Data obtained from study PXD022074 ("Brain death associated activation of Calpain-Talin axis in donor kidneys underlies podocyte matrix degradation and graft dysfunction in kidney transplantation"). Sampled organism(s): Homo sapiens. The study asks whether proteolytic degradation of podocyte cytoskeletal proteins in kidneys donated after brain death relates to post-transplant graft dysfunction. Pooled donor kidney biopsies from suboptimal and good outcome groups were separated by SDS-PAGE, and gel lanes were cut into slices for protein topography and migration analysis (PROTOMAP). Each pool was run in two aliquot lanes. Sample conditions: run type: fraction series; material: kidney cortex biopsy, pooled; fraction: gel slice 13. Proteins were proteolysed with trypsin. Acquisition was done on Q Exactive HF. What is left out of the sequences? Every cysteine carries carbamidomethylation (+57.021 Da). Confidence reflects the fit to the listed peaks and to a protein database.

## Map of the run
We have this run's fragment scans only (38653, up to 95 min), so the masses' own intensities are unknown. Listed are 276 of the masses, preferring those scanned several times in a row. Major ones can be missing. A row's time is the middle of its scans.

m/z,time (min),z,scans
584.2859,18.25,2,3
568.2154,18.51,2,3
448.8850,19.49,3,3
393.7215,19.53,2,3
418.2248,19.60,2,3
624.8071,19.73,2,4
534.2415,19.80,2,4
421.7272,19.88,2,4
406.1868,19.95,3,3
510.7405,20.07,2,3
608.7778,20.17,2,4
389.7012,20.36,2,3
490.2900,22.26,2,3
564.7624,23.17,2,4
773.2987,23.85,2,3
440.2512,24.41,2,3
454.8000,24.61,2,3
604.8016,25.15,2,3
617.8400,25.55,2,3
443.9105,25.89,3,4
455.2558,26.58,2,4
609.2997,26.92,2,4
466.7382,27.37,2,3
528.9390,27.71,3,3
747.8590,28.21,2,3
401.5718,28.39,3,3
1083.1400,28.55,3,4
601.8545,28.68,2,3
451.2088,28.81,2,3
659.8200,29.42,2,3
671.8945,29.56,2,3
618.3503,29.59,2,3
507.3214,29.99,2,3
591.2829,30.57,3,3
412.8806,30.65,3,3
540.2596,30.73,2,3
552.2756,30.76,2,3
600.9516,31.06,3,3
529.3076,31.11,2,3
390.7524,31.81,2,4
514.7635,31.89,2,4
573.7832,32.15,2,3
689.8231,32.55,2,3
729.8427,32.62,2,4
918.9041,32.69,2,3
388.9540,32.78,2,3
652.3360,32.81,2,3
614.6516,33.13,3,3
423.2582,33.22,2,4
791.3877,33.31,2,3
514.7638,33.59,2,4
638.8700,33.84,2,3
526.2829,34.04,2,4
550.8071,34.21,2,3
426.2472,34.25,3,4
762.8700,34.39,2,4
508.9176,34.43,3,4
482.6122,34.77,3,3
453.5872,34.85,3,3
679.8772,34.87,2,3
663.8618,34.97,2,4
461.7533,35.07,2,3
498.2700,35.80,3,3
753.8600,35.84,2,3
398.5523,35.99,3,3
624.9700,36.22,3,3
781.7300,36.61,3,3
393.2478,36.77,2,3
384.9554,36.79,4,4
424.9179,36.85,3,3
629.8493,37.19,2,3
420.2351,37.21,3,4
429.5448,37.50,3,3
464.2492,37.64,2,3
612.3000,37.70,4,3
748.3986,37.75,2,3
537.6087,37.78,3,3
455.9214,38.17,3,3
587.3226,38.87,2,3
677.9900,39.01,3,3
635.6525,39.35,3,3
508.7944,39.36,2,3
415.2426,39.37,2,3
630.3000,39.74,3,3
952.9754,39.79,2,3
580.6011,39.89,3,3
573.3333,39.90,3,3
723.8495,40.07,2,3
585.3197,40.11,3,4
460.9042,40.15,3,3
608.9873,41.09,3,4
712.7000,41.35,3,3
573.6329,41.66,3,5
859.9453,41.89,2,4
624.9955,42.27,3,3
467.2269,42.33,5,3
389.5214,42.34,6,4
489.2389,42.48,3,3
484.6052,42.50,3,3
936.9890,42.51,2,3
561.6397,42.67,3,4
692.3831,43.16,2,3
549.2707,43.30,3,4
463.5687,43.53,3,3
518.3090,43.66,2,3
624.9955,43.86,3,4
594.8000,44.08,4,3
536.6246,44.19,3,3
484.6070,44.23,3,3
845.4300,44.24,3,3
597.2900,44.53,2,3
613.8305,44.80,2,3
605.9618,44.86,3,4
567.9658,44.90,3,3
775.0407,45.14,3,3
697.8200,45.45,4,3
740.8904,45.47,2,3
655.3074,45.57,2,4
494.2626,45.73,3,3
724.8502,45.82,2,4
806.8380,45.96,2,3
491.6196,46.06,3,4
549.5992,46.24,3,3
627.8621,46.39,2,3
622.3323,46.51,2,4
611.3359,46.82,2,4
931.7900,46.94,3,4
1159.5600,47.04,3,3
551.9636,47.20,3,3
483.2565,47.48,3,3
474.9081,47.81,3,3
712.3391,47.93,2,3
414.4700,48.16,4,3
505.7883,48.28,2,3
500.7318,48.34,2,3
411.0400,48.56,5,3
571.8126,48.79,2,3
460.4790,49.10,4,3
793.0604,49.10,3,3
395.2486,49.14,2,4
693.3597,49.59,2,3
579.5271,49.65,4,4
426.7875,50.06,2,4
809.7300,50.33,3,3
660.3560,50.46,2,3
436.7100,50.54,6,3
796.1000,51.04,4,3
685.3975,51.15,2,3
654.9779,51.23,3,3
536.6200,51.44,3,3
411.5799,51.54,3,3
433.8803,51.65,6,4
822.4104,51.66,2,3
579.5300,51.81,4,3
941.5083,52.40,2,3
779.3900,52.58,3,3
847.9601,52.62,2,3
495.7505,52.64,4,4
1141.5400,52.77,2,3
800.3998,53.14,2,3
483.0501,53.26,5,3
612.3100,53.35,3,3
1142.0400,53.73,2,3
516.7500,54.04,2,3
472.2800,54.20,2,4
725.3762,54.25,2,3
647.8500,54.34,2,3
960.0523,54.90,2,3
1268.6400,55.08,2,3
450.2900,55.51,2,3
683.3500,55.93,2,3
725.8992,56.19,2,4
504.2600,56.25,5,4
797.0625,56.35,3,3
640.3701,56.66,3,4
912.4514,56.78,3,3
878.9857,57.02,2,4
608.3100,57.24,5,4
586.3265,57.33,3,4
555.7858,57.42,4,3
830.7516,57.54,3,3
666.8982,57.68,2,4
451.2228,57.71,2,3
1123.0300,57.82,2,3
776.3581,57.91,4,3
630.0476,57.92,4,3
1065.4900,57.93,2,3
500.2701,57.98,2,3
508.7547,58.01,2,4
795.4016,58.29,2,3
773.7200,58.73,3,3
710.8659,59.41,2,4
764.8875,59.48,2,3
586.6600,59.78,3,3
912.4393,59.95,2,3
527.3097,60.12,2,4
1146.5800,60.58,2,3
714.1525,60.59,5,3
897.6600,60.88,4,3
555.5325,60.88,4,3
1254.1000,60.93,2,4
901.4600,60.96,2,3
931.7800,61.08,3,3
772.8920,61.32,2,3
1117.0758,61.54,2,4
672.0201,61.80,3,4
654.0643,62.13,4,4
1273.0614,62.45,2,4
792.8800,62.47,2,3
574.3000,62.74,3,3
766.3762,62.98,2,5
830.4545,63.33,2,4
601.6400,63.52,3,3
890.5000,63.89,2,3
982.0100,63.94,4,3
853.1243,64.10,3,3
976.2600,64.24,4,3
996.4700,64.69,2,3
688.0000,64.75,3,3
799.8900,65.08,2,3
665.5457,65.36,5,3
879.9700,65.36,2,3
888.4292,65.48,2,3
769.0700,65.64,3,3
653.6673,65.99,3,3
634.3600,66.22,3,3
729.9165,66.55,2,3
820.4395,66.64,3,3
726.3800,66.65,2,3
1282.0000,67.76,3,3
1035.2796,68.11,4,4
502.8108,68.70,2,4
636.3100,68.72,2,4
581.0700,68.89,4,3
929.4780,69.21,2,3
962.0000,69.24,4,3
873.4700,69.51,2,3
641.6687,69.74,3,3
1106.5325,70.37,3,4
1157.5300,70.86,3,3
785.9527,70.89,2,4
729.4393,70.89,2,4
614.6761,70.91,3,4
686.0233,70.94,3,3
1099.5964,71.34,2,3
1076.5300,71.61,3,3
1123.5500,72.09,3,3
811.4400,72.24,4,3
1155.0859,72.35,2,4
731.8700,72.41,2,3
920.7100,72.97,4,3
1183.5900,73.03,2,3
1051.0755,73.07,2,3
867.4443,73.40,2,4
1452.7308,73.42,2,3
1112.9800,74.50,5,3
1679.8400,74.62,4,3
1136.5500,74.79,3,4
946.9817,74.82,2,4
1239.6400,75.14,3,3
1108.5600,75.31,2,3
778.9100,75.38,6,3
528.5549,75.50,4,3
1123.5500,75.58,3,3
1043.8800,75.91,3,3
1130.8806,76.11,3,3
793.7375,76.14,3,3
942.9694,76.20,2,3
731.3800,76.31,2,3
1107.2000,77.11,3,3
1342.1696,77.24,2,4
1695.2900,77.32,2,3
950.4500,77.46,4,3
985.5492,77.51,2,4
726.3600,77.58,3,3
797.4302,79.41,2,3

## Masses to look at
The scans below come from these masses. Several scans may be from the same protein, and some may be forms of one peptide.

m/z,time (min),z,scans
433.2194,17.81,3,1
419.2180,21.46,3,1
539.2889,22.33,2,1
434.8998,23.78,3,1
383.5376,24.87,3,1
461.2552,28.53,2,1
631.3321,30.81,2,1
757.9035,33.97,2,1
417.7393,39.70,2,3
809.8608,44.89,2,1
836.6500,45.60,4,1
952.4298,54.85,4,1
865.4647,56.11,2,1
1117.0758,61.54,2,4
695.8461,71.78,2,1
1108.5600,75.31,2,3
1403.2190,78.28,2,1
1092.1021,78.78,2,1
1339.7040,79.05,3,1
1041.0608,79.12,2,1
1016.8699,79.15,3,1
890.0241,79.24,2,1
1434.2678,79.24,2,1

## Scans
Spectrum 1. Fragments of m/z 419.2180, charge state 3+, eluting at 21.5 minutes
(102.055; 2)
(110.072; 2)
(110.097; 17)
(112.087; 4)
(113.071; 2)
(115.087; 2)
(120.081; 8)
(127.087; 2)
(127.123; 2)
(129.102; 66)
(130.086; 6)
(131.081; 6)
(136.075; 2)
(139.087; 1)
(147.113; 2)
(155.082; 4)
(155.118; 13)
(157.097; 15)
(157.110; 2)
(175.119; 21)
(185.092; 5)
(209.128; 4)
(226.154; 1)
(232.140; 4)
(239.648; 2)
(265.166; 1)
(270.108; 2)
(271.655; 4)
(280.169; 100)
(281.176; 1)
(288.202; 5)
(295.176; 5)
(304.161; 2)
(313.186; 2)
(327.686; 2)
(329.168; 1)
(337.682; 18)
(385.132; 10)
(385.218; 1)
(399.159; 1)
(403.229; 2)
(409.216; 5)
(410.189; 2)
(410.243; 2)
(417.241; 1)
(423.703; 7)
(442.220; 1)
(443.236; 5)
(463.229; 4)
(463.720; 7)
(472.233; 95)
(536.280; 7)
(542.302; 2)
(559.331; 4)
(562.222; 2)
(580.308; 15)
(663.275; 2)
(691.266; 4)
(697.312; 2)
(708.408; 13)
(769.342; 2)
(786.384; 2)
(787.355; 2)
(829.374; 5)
Assignment: (+26)-SAKPGDDVRER [0.75]
Source protein: Succinyl-CoA:3-ketoacid coenzyme A transferase 1, mitochondrial (OXCT1, P55809), if the peptide is right
Fragment assignments: 102.055 [immonium E]; 112.087 [immonium R-17]; 127.087 [int PG-28]; 155.082 [int PG]; 157.097 [b3^2+]; 157.110 [y1-18]; 175.119 [y1]; 185.092 [b2]; 226.154 [int KP]; 270.108 [int PGD]; 271.655 [y4-17^2+]; 280.169 [y4^2+]; 295.176 [b3-18]; 304.161 [y2]; 313.186 [b3]; 329.168 [y5-17^2+]; 337.682 [y5^2+]; 385.132 [int PGDD]; 385.218 [int VRE]; 410.243 [b4]; 423.703 [y7^2+]; 443.236 [y3-17]; 463.229 [y8-18^2+]; 463.720 [y8-17^2+]; 472.233 [y8^2+]; 536.280 [y9^2+]; 542.302 [y4-17]; 559.331 [y4]; 697.312 [b7]; 829.374 [y7-17]

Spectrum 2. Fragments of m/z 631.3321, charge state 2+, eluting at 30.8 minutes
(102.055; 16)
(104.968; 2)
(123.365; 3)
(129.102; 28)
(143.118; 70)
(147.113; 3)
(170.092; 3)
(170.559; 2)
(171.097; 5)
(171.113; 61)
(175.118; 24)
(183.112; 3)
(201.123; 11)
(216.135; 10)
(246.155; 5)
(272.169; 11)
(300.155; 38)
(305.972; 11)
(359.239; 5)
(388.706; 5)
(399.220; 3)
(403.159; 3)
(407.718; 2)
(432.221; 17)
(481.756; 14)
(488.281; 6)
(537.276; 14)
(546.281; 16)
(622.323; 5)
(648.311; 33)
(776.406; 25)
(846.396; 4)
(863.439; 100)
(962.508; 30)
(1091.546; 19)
Assignment: GLEVSKCEIAR [0.99]
Source protein: Coronin-1B (CORO1B, Q9BR76)
Fragment assignments: 102.055 [immonium E]; 143.118 [a2]; 171.113 [b2]; 175.118 [y1]; 216.135 [int SK]; 246.155 [y2]; 300.155 [b3]; 359.239 [y3]; 388.706 [y6^2+]; 399.220 [b4]; 432.221 [y7^2+]; 481.756 [y8^2+]; 488.281 [y4]; 537.276 [y9-18^2+]; 546.281 [y9^2+]; 622.323 [precursor-18^2+]; 648.311 [y5]; 776.406 [y6]; 863.439 [y7]; 962.508 [y8]; 1091.546 [y9]

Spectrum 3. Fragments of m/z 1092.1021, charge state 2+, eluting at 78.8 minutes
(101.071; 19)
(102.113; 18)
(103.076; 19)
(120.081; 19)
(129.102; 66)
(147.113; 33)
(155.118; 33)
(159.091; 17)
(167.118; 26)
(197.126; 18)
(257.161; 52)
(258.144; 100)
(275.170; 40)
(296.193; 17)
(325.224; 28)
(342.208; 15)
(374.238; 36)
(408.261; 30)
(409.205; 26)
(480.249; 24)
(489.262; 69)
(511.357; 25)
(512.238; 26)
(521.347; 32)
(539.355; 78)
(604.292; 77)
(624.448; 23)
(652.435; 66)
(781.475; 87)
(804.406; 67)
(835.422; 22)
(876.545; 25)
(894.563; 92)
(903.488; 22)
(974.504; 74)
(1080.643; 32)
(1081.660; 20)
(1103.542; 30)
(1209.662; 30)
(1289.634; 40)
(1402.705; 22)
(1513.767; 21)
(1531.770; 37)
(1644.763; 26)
Assignment: (+26)-KGLTLIELWEGLTVDDVQK [0.75]
Source protein: Succinyl-CoA:3-ketoacid coenzyme A transferase 1, mitochondrial (OXCT1, P55809), if the peptide is right
Fragment assignments: 101.071 [immonium Q]; 129.102 [y1-18]; 147.113 [y1]; 155.118 [b1]; 159.091 [immonium W]; 257.161 [y2-18]; 258.144 [y2-17]; 275.170 [y2]; 325.224 [b3]; 374.238 [y3]; 408.261 [b4-18]; 489.262 [y4]; 511.357 [a5]; 521.347 [b5-18]; 539.355 [b5]; 604.292 [y5]; 652.435 [b6]; 781.475 [b7]; 804.406 [y7]; 876.545 [b8-18]; 894.563 [b8]; 974.504 [y9]; 1080.643 [b9]; 1103.542 [y10]; 1289.634 [y11]; 1402.705 [y12]; 1513.767 [y13-18]; 1531.770 [y13]

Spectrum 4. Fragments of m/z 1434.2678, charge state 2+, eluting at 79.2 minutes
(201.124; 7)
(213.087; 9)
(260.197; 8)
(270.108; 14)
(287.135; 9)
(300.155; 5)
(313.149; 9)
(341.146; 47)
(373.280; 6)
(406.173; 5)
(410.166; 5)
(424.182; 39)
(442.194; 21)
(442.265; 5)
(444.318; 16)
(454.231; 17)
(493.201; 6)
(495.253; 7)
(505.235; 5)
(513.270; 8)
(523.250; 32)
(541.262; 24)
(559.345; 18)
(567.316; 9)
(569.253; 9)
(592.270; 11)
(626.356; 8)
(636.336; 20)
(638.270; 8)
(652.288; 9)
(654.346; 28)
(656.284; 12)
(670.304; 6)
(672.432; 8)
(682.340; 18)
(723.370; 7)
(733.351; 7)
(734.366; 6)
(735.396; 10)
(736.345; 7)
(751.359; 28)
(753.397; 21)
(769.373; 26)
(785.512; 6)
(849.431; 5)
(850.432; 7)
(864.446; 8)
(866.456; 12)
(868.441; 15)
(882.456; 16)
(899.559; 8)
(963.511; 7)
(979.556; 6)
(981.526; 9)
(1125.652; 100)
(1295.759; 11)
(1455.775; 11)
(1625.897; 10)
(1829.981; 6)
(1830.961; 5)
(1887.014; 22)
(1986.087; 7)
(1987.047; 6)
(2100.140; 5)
Assignment: DIPDGATVLVGGFGLCGIPENLIDALLK [0.99]
Source protein: Succinyl-CoA:3-ketoacid coenzyme A transferase 1, mitochondrial (OXCT1, P55809)
Fragment assignments: 201.124 [a2]; 213.087 [int PD]; 260.197 [y2]; 270.108 [int PDG]; 300.155 [int IDA]; 341.146 [int PEN]; 373.280 [y3]; 442.194 [int PDGAT]; 444.318 [y4]; 454.231 [int IPEN]; 541.262 [a6]; 559.345 [y5]; 567.316 [int PENLI]; 569.253 [b6]; 652.288 [b7-18]; 670.304 [b7]; 672.432 [y6]; 682.340 [int PENLID]; 751.359 [b8-18]; 769.373 [b8]; 785.512 [y7]; 864.446 [b9-18]; 882.456 [b9]; 899.559 [y8]; 963.511 [b10-18]; 981.526 [b10]; 1125.652 [y10]; 1295.759 [y12]; 1455.775 [y13]; 1625.897 [y15]; 1829.981 [y17]; 1887.014 [y18]; 1986.087 [y19]

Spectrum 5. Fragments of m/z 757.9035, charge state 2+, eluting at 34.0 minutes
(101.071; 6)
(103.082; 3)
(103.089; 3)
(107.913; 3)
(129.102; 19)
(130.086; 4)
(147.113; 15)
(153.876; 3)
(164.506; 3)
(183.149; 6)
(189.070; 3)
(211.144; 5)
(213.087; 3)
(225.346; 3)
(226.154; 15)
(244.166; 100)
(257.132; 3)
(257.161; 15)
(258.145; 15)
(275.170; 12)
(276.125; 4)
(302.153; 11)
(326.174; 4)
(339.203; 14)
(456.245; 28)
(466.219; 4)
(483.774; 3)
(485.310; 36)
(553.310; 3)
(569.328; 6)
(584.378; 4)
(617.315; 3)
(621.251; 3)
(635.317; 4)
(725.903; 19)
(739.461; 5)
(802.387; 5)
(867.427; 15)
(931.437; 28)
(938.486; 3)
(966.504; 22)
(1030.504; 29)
Assignment: RVM(ox)VDANEVPIQK [0.99]
Source protein: Glycine amidinotransferase, mitochondrial (GATM, P50440)
Fragment assignments: 101.071 [immonium Q]; 129.102 [y1-18]; 130.086 [y1-17]; 147.113 [y1]; 257.161 [y2-18]; 258.145 [y2-17]; 275.170 [y2]; 326.174 [int EVP]; 339.203 [int PIQ]; 466.219 [b8^2+]; 485.310 [y4]; 553.310 [b5-64]; 584.378 [y5]; 617.315 [b5]; 725.903 [precursor-64^2+]; 802.387 [b7]; 931.437 [b8]; 966.504 [b9-64]; 1030.504 [b9]

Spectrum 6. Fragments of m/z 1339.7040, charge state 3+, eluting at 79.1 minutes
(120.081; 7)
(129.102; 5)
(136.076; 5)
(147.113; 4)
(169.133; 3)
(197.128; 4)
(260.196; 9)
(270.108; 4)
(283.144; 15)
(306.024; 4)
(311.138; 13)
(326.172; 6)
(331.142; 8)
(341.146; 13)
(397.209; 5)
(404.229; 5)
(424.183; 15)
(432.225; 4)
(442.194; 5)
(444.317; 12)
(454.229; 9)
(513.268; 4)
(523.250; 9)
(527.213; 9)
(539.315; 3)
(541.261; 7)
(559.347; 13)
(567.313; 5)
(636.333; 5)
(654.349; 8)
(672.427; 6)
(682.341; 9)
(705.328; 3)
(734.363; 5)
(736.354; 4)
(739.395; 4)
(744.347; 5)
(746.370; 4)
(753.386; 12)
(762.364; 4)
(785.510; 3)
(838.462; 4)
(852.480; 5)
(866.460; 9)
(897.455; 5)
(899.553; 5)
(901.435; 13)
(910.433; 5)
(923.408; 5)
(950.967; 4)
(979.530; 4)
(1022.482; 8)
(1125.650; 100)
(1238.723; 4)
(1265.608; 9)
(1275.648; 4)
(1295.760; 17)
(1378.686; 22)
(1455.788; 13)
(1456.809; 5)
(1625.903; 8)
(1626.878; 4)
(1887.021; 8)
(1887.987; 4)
Against scan 4, the neutral mass is about 1149.57 Da heavier. The peaks in common include that scan's y6, y7, y8, y10, y12, y13, y15 and y18.
Assignment: FYTDPVEAVKDIPDGATVLVGGFGLCGIPENLIDALLK [0.99]
Source protein: Succinyl-CoA:3-ketoacid coenzyme A transferase 1, mitochondrial (OXCT1, P55809)
Fragment assignments: 120.081 [immonium F]; 129.102 [y1-18]; 136.076 [immonium Y]; 147.113 [y1]; 169.133 [int PV-28]; 197.128 [int PV]; 260.196 [y2]; 270.108 [int PDG]; 283.144 [a2]; 311.138 [b2]; 326.172 [int PVE]; 331.142 [int GLC]; 341.146 [int PEN]; 397.209 [int PVEA]; 442.194 [int PDGAT]; 444.317 [y4]; 454.229 [int IPEN]; 527.213 [b4]; 541.261 [int PDGATV]; 559.347 [y5]; 567.313 [int PENLI]; 672.427 [y6]; 682.341 [int PENLID]; 705.328 [b6-18]; 785.510 [y7]; 899.553 [y8]; 901.435 [b17-18^2+]; 910.433 [b17^2+]; 923.408 [b8]; 950.967 [b18-18^2+]; 1022.482 [b9]; 1125.650 [y10]; 1238.723 [y11]; 1265.608 [b11]; 1295.760 [y12]; 1378.686 [b12]; 1455.788 [y13]; 1625.903 [y15]; 1887.021 [y18]

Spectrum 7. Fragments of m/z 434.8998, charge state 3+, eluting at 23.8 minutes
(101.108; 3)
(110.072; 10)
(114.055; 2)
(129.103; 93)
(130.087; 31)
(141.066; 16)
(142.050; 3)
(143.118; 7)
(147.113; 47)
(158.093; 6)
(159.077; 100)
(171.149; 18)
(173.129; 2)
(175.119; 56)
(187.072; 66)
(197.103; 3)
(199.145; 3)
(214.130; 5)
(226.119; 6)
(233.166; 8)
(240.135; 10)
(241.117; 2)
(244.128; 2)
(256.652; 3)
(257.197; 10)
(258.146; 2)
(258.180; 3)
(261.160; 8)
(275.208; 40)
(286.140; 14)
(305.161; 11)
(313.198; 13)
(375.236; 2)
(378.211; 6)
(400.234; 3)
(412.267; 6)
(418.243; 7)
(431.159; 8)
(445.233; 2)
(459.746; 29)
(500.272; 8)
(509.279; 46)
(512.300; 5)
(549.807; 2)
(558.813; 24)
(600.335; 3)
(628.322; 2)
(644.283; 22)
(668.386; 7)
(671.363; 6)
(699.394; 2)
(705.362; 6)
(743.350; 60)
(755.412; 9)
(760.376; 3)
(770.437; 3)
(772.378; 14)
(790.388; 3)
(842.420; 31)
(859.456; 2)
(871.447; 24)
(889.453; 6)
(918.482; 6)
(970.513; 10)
Assignment: DAVVGRPSMDKK [0.99]
Source protein: Atlastin-3 (ATL3, Q6DD88)
Fragment assignments: 101.108 [immonium K]; 129.103 [y1-18]; 130.087 [y1-17]; 147.113 [y1]; 159.077 [a2]; 171.149 [int VV-28]; 187.072 [b2]; 199.145 [int VV]; 214.130 [int GR]; 244.128 [int DK]; 257.197 [y2-18]; 258.146 [a3]; 258.180 [y2-17]; 275.208 [y2]; 286.140 [b3]; 313.198 [int VGR]; 412.267 [int VVGR]; 431.159 [int PSMD]; 459.746 [y8^2+]; 500.272 [y9-18^2+]; 509.279 [y9^2+]; 549.807 [y10-18^2+]; 558.813 [y10^2+]; 705.362 [y6]; 918.482 [y8]

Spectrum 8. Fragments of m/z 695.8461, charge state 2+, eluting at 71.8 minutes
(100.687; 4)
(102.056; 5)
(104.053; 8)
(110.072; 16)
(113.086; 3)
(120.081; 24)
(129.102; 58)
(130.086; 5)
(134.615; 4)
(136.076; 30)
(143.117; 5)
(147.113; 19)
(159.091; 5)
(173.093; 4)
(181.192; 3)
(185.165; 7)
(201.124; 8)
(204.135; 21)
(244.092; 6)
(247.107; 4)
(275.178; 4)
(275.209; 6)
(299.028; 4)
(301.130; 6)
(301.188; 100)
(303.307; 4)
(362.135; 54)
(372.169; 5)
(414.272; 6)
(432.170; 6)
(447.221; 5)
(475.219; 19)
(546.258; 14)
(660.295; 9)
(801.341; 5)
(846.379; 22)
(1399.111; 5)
Assignment: (+26)-YGDLANWMIPGK [0.90]
Source protein: Succinyl-CoA:3-ketoacid coenzyme A transferase 1, mitochondrial (OXCT1, P55809) (or a close relative)
Fragment assignments: 104.053 [immonium M]; 129.102 [y1-18]; 130.086 [y1-17]; 136.076 [immonium Y]; 147.113 [y1]; 159.091 [immonium W]; 204.135 [y2]; 247.107 [b2]; 301.130 [int NW]; 301.188 [y3]; 362.135 [b3]; 372.169 [int ANW]; 414.272 [y4]; 432.170 [int NWM]; 447.221 [a4]; 475.219 [b4]; 546.258 [b5]; 660.295 [b6]; 846.379 [b7]

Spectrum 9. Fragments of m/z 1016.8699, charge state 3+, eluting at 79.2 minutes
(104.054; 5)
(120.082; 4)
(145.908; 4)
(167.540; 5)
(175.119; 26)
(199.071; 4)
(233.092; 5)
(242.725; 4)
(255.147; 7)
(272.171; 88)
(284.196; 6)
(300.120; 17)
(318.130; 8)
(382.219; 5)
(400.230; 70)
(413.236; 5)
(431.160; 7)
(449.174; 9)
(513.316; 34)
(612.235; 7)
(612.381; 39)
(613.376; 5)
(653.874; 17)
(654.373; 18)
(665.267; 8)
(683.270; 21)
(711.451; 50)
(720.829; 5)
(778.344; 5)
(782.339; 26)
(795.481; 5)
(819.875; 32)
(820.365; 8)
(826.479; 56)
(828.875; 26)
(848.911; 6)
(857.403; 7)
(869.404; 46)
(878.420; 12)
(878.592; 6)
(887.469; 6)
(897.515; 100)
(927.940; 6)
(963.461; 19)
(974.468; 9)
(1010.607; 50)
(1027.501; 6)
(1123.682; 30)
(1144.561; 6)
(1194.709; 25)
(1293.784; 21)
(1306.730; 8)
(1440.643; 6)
Assignment: DTTMYAVSADSKGLDTVVALLADVVLQPR [0.99]
Source protein: Mitochondrial-processing peptidase subunit alpha (PMPCA, Q10713)
Fragment assignments: 104.054 [immonium M]; 175.119 [y1]; 199.071 [b2-18]; 255.147 [y2-17]; 272.171 [y2]; 284.196 [int VAL]; 300.120 [b3-18]; 318.130 [b3]; 382.219 [y3-18]; 400.230 [y3]; 431.160 [b4-18]; 449.174 [b4]; 513.316 [y4]; 612.235 [b5]; 612.381 [y5]; 665.267 [b6-18]; 683.270 [b6]; 711.451 [y6]; 720.829 [b14^2+]; 778.344 [b15^2+]; 782.339 [b7]; 819.875 [b16-18^2+]; 820.365 [b16-17^2+]; 826.479 [y7]; 828.875 [b16^2+]; 869.404 [b17-18^2+]; 878.420 [b17^2+]; 897.515 [y8]; 927.940 [b18^2+]; 963.461 [b19^2+]; 1010.607 [y9]; 1123.682 [y10]; 1194.709 [y11]; 1293.784 [y12]

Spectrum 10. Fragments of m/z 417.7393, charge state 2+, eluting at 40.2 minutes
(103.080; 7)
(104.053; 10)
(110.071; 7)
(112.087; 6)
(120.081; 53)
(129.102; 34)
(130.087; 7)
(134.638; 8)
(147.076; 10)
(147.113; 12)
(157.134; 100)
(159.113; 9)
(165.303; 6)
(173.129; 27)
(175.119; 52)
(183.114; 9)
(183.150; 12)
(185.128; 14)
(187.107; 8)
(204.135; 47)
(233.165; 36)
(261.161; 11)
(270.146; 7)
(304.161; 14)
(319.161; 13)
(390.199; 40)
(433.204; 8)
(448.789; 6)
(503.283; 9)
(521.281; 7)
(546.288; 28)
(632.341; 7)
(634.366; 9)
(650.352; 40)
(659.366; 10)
Assignment: AIFLADGK [0.99]
Source protein: Coronin-1B (CORO1B, Q9BR76)
Fragment assignments: 120.081 [immonium F]; 129.102 [y1-18]; 130.087 [y1-17]; 147.113 [y1]; 157.134 [a2]; 185.128 [b2]; 187.107 [y2-17]; 204.135 [y2]; 233.165 [int IF-28]; 261.161 [int IF]; 319.161 [y3]; 390.199 [y4]; 503.283 [y5]; 632.341 [y6-18]; 650.352 [y6]

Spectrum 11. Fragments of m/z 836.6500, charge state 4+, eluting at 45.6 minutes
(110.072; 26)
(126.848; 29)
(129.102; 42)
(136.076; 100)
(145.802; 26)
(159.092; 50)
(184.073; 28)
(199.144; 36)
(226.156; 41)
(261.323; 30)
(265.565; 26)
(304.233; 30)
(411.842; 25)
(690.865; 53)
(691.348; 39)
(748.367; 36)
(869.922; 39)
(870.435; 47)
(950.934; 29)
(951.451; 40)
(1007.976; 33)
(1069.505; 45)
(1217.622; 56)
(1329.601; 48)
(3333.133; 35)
Assignment: WTTAPKPTMADELYN(deam)QDYPIHSVEDRHK [0.50]; alternatively WTTAPKPTMADELYNQ(deam)DYPIHSVEDRHK [0.25]
The site of the modification is ambiguous.
Source protein: Glycine amidinotransferase, mitochondrial (GATM, P50440), if the peptide is right
Fragment assignments (first sequence): 110.072 [immonium H]; 129.102 [y1-18]; 136.076 [immonium Y]; 159.092 [immonium W]; 226.156 [int PK]; 690.865 [y11^2+]; 748.367 [y12^2+]; 869.922 [y14^2+]; 870.435 [y7]; 951.451 [y15^2+]; 1007.976 [y16^2+]; 1217.622 [y10]; 1329.601 [b12]

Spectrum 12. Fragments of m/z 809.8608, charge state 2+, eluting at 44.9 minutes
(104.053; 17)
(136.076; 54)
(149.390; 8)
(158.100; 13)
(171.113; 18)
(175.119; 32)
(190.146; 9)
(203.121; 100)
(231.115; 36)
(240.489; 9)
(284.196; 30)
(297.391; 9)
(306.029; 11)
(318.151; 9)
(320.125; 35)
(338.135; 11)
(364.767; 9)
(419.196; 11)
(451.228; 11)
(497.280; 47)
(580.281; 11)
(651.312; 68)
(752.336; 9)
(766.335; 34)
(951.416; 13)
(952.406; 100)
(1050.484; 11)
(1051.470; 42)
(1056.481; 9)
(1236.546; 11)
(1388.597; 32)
Assignment: MVSSYVGEN(deam)AEFER [0.99]
Source protein: Succinyl-CoA:3-ketoacid coenzyme A transferase 1, mitochondrial (OXCT1, P55809)
Fragment assignments: 104.053 [immonium M]; 136.076 [immonium Y]; 175.119 [y1]; 203.121 [a2]; 231.115 [b2]; 318.151 [b3]; 320.125 [int SSY-18]; 338.135 [int SSY]; 451.228 [y3]; 580.281 [y4]; 651.312 [y5]; 766.335 [y6]; 952.406 [y8]; 1051.470 [y9]; 1388.597 [y12]

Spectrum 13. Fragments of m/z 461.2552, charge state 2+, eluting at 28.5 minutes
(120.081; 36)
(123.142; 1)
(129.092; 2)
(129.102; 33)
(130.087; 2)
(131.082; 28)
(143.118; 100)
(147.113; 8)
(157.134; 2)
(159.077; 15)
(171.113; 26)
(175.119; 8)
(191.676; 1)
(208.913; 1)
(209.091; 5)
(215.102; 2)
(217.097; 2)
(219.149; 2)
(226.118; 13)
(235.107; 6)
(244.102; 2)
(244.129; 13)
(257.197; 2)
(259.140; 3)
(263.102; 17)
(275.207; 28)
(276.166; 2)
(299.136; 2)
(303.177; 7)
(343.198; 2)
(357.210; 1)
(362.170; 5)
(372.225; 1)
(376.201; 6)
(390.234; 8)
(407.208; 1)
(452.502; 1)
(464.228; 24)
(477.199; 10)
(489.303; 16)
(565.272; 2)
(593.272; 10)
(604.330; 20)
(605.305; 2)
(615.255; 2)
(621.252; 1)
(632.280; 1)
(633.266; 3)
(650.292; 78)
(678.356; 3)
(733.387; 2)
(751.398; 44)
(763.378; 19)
Assignment: AVFDVDKK [0.99]
Source protein: Succinyl-CoA:3-ketoacid coenzyme A transferase 1, mitochondrial (OXCT1, P55809)
Fragment assignments: 120.081 [immonium F]; 129.102 [y1-18]; 130.087 [y1-17]; 143.118 [a2]; 147.113 [y1]; 171.113 [b2]; 215.102 [int DV]; 235.107 [int FD-28]; 244.129 [int DK]; 257.197 [y2-18]; 263.102 [int FD]; 275.207 [y2]; 343.198 [int VDK]; 362.170 [int VFD]; 372.225 [y3-18]; 376.201 [y6^2+]; 390.234 [y3]; 477.199 [int FDVD]; 489.303 [y4]; 604.330 [y5]; 733.387 [y6-18]; 751.398 [y6]
Looks chimeric with: SAIGEGMTR/2 at m/z 461.23, with 159.077 [b2]; 175.119 [y1]; 276.166 [y2]; 407.208 [y3]; 464.228 [y4]; 593.272 [y5]; 650.292 [y6]; 763.378 [y7]

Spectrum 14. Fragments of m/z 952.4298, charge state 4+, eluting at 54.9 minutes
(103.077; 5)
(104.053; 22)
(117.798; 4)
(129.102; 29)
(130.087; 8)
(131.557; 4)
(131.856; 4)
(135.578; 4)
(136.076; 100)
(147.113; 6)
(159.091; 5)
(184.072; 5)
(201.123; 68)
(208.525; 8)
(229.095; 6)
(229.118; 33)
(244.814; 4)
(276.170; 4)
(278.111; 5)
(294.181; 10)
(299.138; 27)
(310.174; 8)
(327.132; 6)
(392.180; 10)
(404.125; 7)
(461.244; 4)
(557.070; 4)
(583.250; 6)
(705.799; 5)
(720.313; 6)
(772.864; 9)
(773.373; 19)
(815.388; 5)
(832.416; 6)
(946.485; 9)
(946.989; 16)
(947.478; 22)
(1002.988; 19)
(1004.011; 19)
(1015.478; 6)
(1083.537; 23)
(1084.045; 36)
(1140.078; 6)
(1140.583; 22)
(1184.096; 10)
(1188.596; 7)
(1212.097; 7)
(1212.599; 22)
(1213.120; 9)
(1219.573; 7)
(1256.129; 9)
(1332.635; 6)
Assignment: DIYYNNMEEVCGGEKPYLSPDILEEKHCEFK [0.90]
Source protein: Atlastin-3 (ATL3, Q6DD88)
Fragment assignments: 104.053 [immonium M]; 129.102 [y1-18]; 130.087 [y1-17]; 136.076 [immonium Y]; 147.113 [y1]; 201.123 [a2]; 229.095 [int NN]; 229.118 [b2]; 276.170 [y2-18]; 278.111 [int YN]; 294.181 [y2]; 299.138 [int YY-28]; 327.132 [int YY]; 392.180 [b3]; 404.125 [int CGGE]; 583.250 [y4]; 720.313 [y5]; 772.864 [y12^2+]; 1002.988 [y16^2+]; 1219.573 [y9]

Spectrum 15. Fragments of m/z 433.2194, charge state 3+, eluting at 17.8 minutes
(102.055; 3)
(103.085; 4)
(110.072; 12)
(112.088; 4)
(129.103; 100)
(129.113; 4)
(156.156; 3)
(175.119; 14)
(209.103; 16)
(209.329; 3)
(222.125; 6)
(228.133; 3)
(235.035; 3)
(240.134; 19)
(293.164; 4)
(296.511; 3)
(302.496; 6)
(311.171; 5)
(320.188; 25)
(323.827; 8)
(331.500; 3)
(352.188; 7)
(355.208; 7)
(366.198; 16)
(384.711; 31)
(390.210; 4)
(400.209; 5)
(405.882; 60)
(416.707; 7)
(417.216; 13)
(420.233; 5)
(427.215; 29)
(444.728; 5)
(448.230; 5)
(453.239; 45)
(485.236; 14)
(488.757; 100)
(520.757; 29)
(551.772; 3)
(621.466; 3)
Assignment: EKAHEGARPM(ox)R [0.99]
Source protein: Coronin-1B (CORO1B, Q9BR76) (or a close relative)
Fragment assignments: 102.055 [a1]; 110.072 [immonium H]; 112.088 [immonium R-17]; 129.113 [immonium R]; 175.119 [y1]; 240.134 [b2-18]; 311.171 [b3-18]; 320.188 [y6-64^2+]; 323.827 [y8^3+]; 352.188 [y6^2+]; 355.208 [y3-64]; 384.711 [y7-64^2+]; 416.707 [y7^2+]; 427.215 [precursor-18^3+]; 448.230 [b4-18]; 453.239 [y8-64^2+]; 485.236 [y8^2+]; 488.757 [b9^2+]; 520.757 [y9^2+]

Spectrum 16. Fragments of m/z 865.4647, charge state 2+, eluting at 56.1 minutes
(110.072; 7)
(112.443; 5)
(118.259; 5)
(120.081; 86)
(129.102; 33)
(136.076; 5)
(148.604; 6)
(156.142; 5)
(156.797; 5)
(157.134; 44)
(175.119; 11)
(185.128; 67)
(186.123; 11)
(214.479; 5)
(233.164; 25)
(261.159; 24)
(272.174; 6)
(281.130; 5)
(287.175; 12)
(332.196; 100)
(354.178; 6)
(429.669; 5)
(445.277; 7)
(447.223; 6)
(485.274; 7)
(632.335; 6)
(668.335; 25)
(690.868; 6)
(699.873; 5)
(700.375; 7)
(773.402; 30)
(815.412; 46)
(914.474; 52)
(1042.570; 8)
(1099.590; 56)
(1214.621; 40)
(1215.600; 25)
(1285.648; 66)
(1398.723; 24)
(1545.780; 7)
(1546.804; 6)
Relative to scan 10, the neutral mass is about 895.45 Da heavier. Recurring here: that scan's b2. Shifted by that mass: scan 10's y1 to 1042.570 (y9 here), y2 to 1099.590 (y10 here), y3 to 1214.621 (y11 here), y4 to 1285.648 (y12 here), y5 to 1398.723 (y13 here).
Assignment: AIFLADGKVFTTGFSR [0.99]
Source protein: Coronin-1B (CORO1B, Q9BR76)
Fragment assignments: 120.081 [immonium F]; 157.134 [a2]; 175.119 [y1]; 185.128 [b2]; 186.123 [int GK]; 233.164 [int IF-28]; 261.159 [int IF]; 332.196 [b3]; 445.277 [b4]; 447.223 [int FLAD]; 668.335 [y6]; 690.868 [y13-18^2+]; 699.873 [y13^2+]; 700.375 [y13^2+ iso1]; 773.402 [y14^2+]; 815.412 [y7]; 914.474 [y8]; 1042.570 [y9]; 1099.590 [y10]; 1214.621 [y11]; 1285.648 [y12]; 1398.723 [y13]; 1545.780 [y14]

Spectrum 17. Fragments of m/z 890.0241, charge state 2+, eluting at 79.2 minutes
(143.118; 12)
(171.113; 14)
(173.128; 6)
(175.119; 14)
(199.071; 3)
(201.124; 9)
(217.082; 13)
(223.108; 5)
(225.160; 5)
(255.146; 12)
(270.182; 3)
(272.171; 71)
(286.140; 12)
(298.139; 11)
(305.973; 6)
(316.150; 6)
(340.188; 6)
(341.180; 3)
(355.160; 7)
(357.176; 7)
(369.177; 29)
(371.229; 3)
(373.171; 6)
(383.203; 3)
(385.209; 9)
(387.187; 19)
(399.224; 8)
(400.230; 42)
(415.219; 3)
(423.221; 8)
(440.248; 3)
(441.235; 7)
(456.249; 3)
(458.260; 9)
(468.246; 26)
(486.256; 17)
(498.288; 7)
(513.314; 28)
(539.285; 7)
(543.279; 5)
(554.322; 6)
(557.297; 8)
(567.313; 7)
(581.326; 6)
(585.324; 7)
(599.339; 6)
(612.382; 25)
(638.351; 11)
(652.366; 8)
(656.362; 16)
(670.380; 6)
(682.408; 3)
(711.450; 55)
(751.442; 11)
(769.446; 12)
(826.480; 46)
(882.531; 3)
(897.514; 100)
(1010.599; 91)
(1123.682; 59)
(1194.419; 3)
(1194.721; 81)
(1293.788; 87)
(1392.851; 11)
Against scan 9, this peptide measures about 1269.55 Da lighter. Recurring here: scan 9's y5, y6, y7, y8, y9, y10, y11 and y12.
Assignment: GLDTVVALLADVVLQPR [0.99]
Source protein: Mitochondrial-processing peptidase subunit alpha (PMPCA, Q10713)
Fragment assignments: 143.118 [a2]; 171.113 [b2]; 173.128 [int TV-28]; 175.119 [y1]; 199.071 [int DT-18]; 201.124 [int TV]; 217.082 [int DT]; 255.146 [y2-17]; 270.182 [int VVA]; 272.171 [y2]; 286.140 [b3]; 298.139 [int DTV-18]; 316.150 [int DTV]; 369.177 [b4-18]; 371.229 [int TVVA]; 383.203 [y3-17]; 385.209 [int ADVV]; 387.187 [b4]; 399.224 [int LADV]; 400.230 [y3]; 415.219 [int DTVV]; 458.260 [a5]; 468.246 [b5-18]; 486.256 [b5]; 513.314 [y4]; 567.313 [b6-18]; 585.324 [b6]; 612.382 [y5]; 638.351 [b7-18]; 656.362 [b7]; 711.450 [y6]; 751.442 [b8-18]; 769.446 [b8]; 826.480 [y7]; 882.531 [b9]; 897.514 [y8]; 1010.599 [y9]; 1123.682 [y10]; 1194.721 [y11]; 1293.788 [y12]; 1392.851 [y13]

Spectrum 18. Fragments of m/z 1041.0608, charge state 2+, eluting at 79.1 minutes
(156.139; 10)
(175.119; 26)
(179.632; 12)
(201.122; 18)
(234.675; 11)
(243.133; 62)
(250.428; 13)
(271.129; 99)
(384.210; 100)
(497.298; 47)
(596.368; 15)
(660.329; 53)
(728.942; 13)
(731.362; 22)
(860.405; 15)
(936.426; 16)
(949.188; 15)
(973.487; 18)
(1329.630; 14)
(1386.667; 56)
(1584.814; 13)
Assignment: (ac)-DILIVVGNEIIEAPMAWR [0.85]
Source protein: Glycine amidinotransferase, mitochondrial (GATM, P50440)
Fragment assignments: 175.119 [y1]; 243.133 [a2]; 271.129 [b2]; 384.210 [b3]; 497.298 [b4]; 596.368 [b5]; 660.329 [y5]; 731.362 [y6]; 860.405 [y7]; 973.487 [y8]; 1386.667 [y12]; 1584.814 [y14]

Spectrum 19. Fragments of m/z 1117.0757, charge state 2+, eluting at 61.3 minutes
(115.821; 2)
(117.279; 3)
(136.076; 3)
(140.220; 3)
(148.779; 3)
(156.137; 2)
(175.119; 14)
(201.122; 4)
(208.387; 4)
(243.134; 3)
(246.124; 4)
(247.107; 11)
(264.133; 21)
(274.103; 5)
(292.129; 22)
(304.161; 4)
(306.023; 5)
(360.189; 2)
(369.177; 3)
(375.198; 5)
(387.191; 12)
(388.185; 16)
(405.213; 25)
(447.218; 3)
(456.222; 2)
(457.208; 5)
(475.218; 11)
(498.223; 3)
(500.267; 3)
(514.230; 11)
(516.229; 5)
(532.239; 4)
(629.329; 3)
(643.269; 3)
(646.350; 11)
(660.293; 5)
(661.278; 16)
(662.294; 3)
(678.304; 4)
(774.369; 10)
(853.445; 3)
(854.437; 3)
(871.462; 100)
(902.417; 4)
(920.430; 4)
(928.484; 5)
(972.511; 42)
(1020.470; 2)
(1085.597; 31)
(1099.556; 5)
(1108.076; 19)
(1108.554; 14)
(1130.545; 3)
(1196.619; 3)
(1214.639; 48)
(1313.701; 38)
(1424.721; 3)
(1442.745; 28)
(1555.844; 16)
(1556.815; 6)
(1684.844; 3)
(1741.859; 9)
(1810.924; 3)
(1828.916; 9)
Assignment: QYLSGELEVELTPQGTLAER [0.99]
Source protein: Succinyl-CoA:3-ketoacid coenzyme A transferase 1, mitochondrial (OXCT1, P55809)
Fragment assignments: 136.076 [immonium Y]; 175.119 [y1]; 201.122 [int LS]; 243.134 [int EL]; 264.133 [a2]; 274.103 [int SGE]; 292.129 [b2]; 304.161 [y2]; 375.198 [y3]; 388.185 [b3-17]; 405.213 [b3]; 475.218 [b4-17]; 532.239 [b5-17]; 629.329 [y6-17]; 646.350 [y6]; 660.293 [b6-18]; 661.278 [b6-17]; 678.304 [b6]; 774.369 [b7-17]; 853.445 [y8-18]; 854.437 [y8-17]; 871.462 [y8]; 902.417 [b8-18]; 920.430 [b8]; 972.511 [y9]; 1085.597 [y10]; 1108.076 [precursor-18^2+]; 1108.554 [precursor-17^2+]; 1130.545 [b10-18]; 1196.619 [y11-18]; 1214.639 [y11]; 1313.701 [y12]; 1424.721 [y13-18]; 1442.745 [y13]; 1555.844 [y14]; 1810.924 [y17-18]; 1828.916 [y17]

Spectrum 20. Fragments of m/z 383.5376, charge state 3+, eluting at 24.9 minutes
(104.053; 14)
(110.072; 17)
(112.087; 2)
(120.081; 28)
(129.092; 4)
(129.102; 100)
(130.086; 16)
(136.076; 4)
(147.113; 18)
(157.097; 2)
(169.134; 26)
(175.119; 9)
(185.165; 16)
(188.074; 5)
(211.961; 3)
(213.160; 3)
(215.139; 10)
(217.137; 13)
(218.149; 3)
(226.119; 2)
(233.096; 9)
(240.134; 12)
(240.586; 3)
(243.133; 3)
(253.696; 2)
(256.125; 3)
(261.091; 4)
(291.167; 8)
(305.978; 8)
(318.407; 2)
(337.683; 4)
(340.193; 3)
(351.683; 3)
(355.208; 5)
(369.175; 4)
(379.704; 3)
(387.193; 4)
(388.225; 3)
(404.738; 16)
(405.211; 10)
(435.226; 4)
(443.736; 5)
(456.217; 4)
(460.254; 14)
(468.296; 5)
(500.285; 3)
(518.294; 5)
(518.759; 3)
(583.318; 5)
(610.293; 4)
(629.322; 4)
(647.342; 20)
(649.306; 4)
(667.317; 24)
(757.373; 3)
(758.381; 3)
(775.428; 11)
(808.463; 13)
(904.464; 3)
Assignment: LMEKEINGSK [0.99]
Source protein: Atlastin-3 (ATL3, Q6DD88)
Fragment assignments: 104.053 [immonium M]; 129.102 [y1-18]; 130.086 [y1-17]; 147.113 [y1]; 217.137 [a2]; 291.167 [y3]; 379.704 [y7-17^2+]; 387.193 [y4-18]; 388.225 [y7^2+]; 405.211 [y4]; 443.736 [y8-18^2+]; 500.285 [y5-18]; 518.294 [y5]; 629.322 [y6-18]; 647.342 [y6]; 775.428 [y7]; 904.464 [y8]

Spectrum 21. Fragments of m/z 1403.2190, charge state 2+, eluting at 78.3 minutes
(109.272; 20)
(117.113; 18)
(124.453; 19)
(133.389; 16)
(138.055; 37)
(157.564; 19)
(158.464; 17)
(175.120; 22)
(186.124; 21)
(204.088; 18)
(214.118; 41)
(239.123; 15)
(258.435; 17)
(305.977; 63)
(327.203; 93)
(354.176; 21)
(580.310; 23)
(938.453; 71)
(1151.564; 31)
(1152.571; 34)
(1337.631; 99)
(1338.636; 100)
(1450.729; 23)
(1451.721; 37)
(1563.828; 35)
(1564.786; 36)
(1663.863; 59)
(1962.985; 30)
Assignment: NVLLSAGCDNVVLIWNVGTAEELYR [0.90]
Source protein: Coronin-1B (CORO1B, Q9BR76)
Fragment assignments: 175.120 [y1]; 186.124 [a2]; 214.118 [b2]; 327.203 [b3]; 580.310 [y4]; 938.453 [y8]; 1151.564 [y10]; 1152.571 [y10 iso1]; 1337.631 [y11]; 1338.636 [y11 iso1]; 1450.729 [y12]; 1451.721 [y12 iso1]; 1563.828 [y13]

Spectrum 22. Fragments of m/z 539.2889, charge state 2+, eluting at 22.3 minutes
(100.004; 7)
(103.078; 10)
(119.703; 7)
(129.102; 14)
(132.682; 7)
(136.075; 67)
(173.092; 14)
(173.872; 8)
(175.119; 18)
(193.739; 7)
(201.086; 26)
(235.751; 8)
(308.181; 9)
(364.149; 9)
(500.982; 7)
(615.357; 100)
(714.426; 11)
Assignment: EAYVPSKQR [0.99]
Source protein: Coronin-1B (CORO1B, Q9BR76)
Fragment assignments: 136.075 [immonium Y]; 173.092 [a2]; 175.119 [y1]; 201.086 [b2]; 308.181 [y5^2+]; 364.149 [b3]; 615.357 [y5]; 714.426 [y6]

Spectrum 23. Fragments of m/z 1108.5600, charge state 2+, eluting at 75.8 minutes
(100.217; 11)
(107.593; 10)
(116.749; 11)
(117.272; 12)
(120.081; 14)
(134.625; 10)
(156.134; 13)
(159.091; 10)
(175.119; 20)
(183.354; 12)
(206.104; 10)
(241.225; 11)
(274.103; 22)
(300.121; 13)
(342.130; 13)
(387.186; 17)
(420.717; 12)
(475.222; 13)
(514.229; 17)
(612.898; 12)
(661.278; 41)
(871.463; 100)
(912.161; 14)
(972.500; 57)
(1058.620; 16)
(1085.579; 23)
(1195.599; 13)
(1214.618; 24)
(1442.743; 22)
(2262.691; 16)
Compared with scan 19, this peptide measures about 17.03 Da lighter. Shared peaks include that scan's y1, y8, y9, y10, y11 and y13. Moved by the same mass: that scan's b6 to 661.278.
Assignment: (pyro)-QYLSGELEVELTPQGTLAER [0.90]
Source protein: Succinyl-CoA:3-ketoacid coenzyme A transferase 1, mitochondrial (OXCT1, P55809)
Fragment assignments: 175.119 [y1]; 274.103 [int SGE]; 387.186 [int LSGE]; 475.222 [b4]; 514.229 [b5-18]; 661.278 [b6]; 871.463 [y8]; 972.500 [y9]; 1085.579 [y10]; 1214.618 [y11]; 1442.743 [y13]

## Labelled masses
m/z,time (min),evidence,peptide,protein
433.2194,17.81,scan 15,EKAHEGARPM(ox)R,CORO1B (or a close relative)
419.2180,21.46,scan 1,(+26)-SAKPGDDVRER (uncertain),"OXCT1, if the peptide is right"
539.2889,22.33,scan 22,EAYVPSKQR,CORO1B
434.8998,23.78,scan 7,DAVVGRPSMDKK,ATL3
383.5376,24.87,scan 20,LMEKEINGSK,ATL3
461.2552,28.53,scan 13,AVFDVDKK,OXCT1
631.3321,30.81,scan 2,GLEVSKCEIAR,CORO1B
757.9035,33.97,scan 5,RVM(ox)VDANEVPIQK,GATM
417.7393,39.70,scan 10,AIFLADGK,CORO1B
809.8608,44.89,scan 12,MVSSYVGEN(deam)AEFER,OXCT1
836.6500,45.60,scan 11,WTTAPKPTMADELYN(deam)QDYPIHSVEDRHK (uncertain),"GATM, if the peptide is right"
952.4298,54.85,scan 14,DIYYNNMEEVCGGEKPYLSPDILEEKHCEFK,ATL3
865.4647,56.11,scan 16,AIFLADGKVFTTGFSR,CORO1B
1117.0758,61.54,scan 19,QYLSGELEVELTPQGTLAER,OXCT1
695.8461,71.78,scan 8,(+26)-YGDLANWMIPGK,OXCT1 (or a close relative)
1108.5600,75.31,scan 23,(pyro)-QYLSGELEVELTPQGTLAER,OXCT1
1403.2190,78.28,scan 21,NVLLSAGCDNVVLIWNVGTAEELYR,CORO1B
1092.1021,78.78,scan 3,(+26)-KGLTLIELWEGLTVDDVQK (uncertain),"OXCT1, if the peptide is right"
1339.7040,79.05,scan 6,FYTDPVEAVKDIPDGATVLVGGFGLCGIPENLIDALLK,OXCT1
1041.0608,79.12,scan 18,(ac)-DILIVVGNEIIEAPMAWR,GATM
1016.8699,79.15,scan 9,DTTMYAVSADSKGLDTVVALLADVVLQPR,PMPCA
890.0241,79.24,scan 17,GLDTVVALLADVVLQPR,PMPCA
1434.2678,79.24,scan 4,DIPDGATVLVGGFGLCGIPENLIDALLK,OXCT1

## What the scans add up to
- Scans 2, 10, 15, 16, 21 and 22: 6 peptides of Coronin-1B (CORO1B, Q9BR76). These scans cover residues 146-170, 215-241, 326-336 and 394-402 of its 489 residues. 1 of the peptides could also come from a close relative.
- Scans 4, 6, 8, 12, 13, 19 and 23: 6 peptides of Succinyl-CoA:3-ketoacid coenzyme A transferase 1, mitochondrial (OXCT1, P55809). These scans cover residues 42-79, 111-144, 407-418 and 474-481 of its 520 residues. 1 of the peptides could also come from a close relative. Scans 1 and 3 may belong here too.
- Scans 5 and 18: 2 peptides of Glycine amidinotransferase, mitochondrial (GATM, P50440). These scans cover residues 170-187 and 369-381 of its 423 residues. Scan 11 may belong here too.
- Scans 7, 14 and 20: 3 peptides of Atlastin-3 (ATL3, Q6DD88). These scans cover residues 306-315, 361-391 and 528-539 of its 541 residues.
- Scans 9 and 17: 2 peptides of Mitochondrial-processing peptidase subunit alpha (PMPCA, Q10713). These scans cover residues 147-175 of its 525 residues.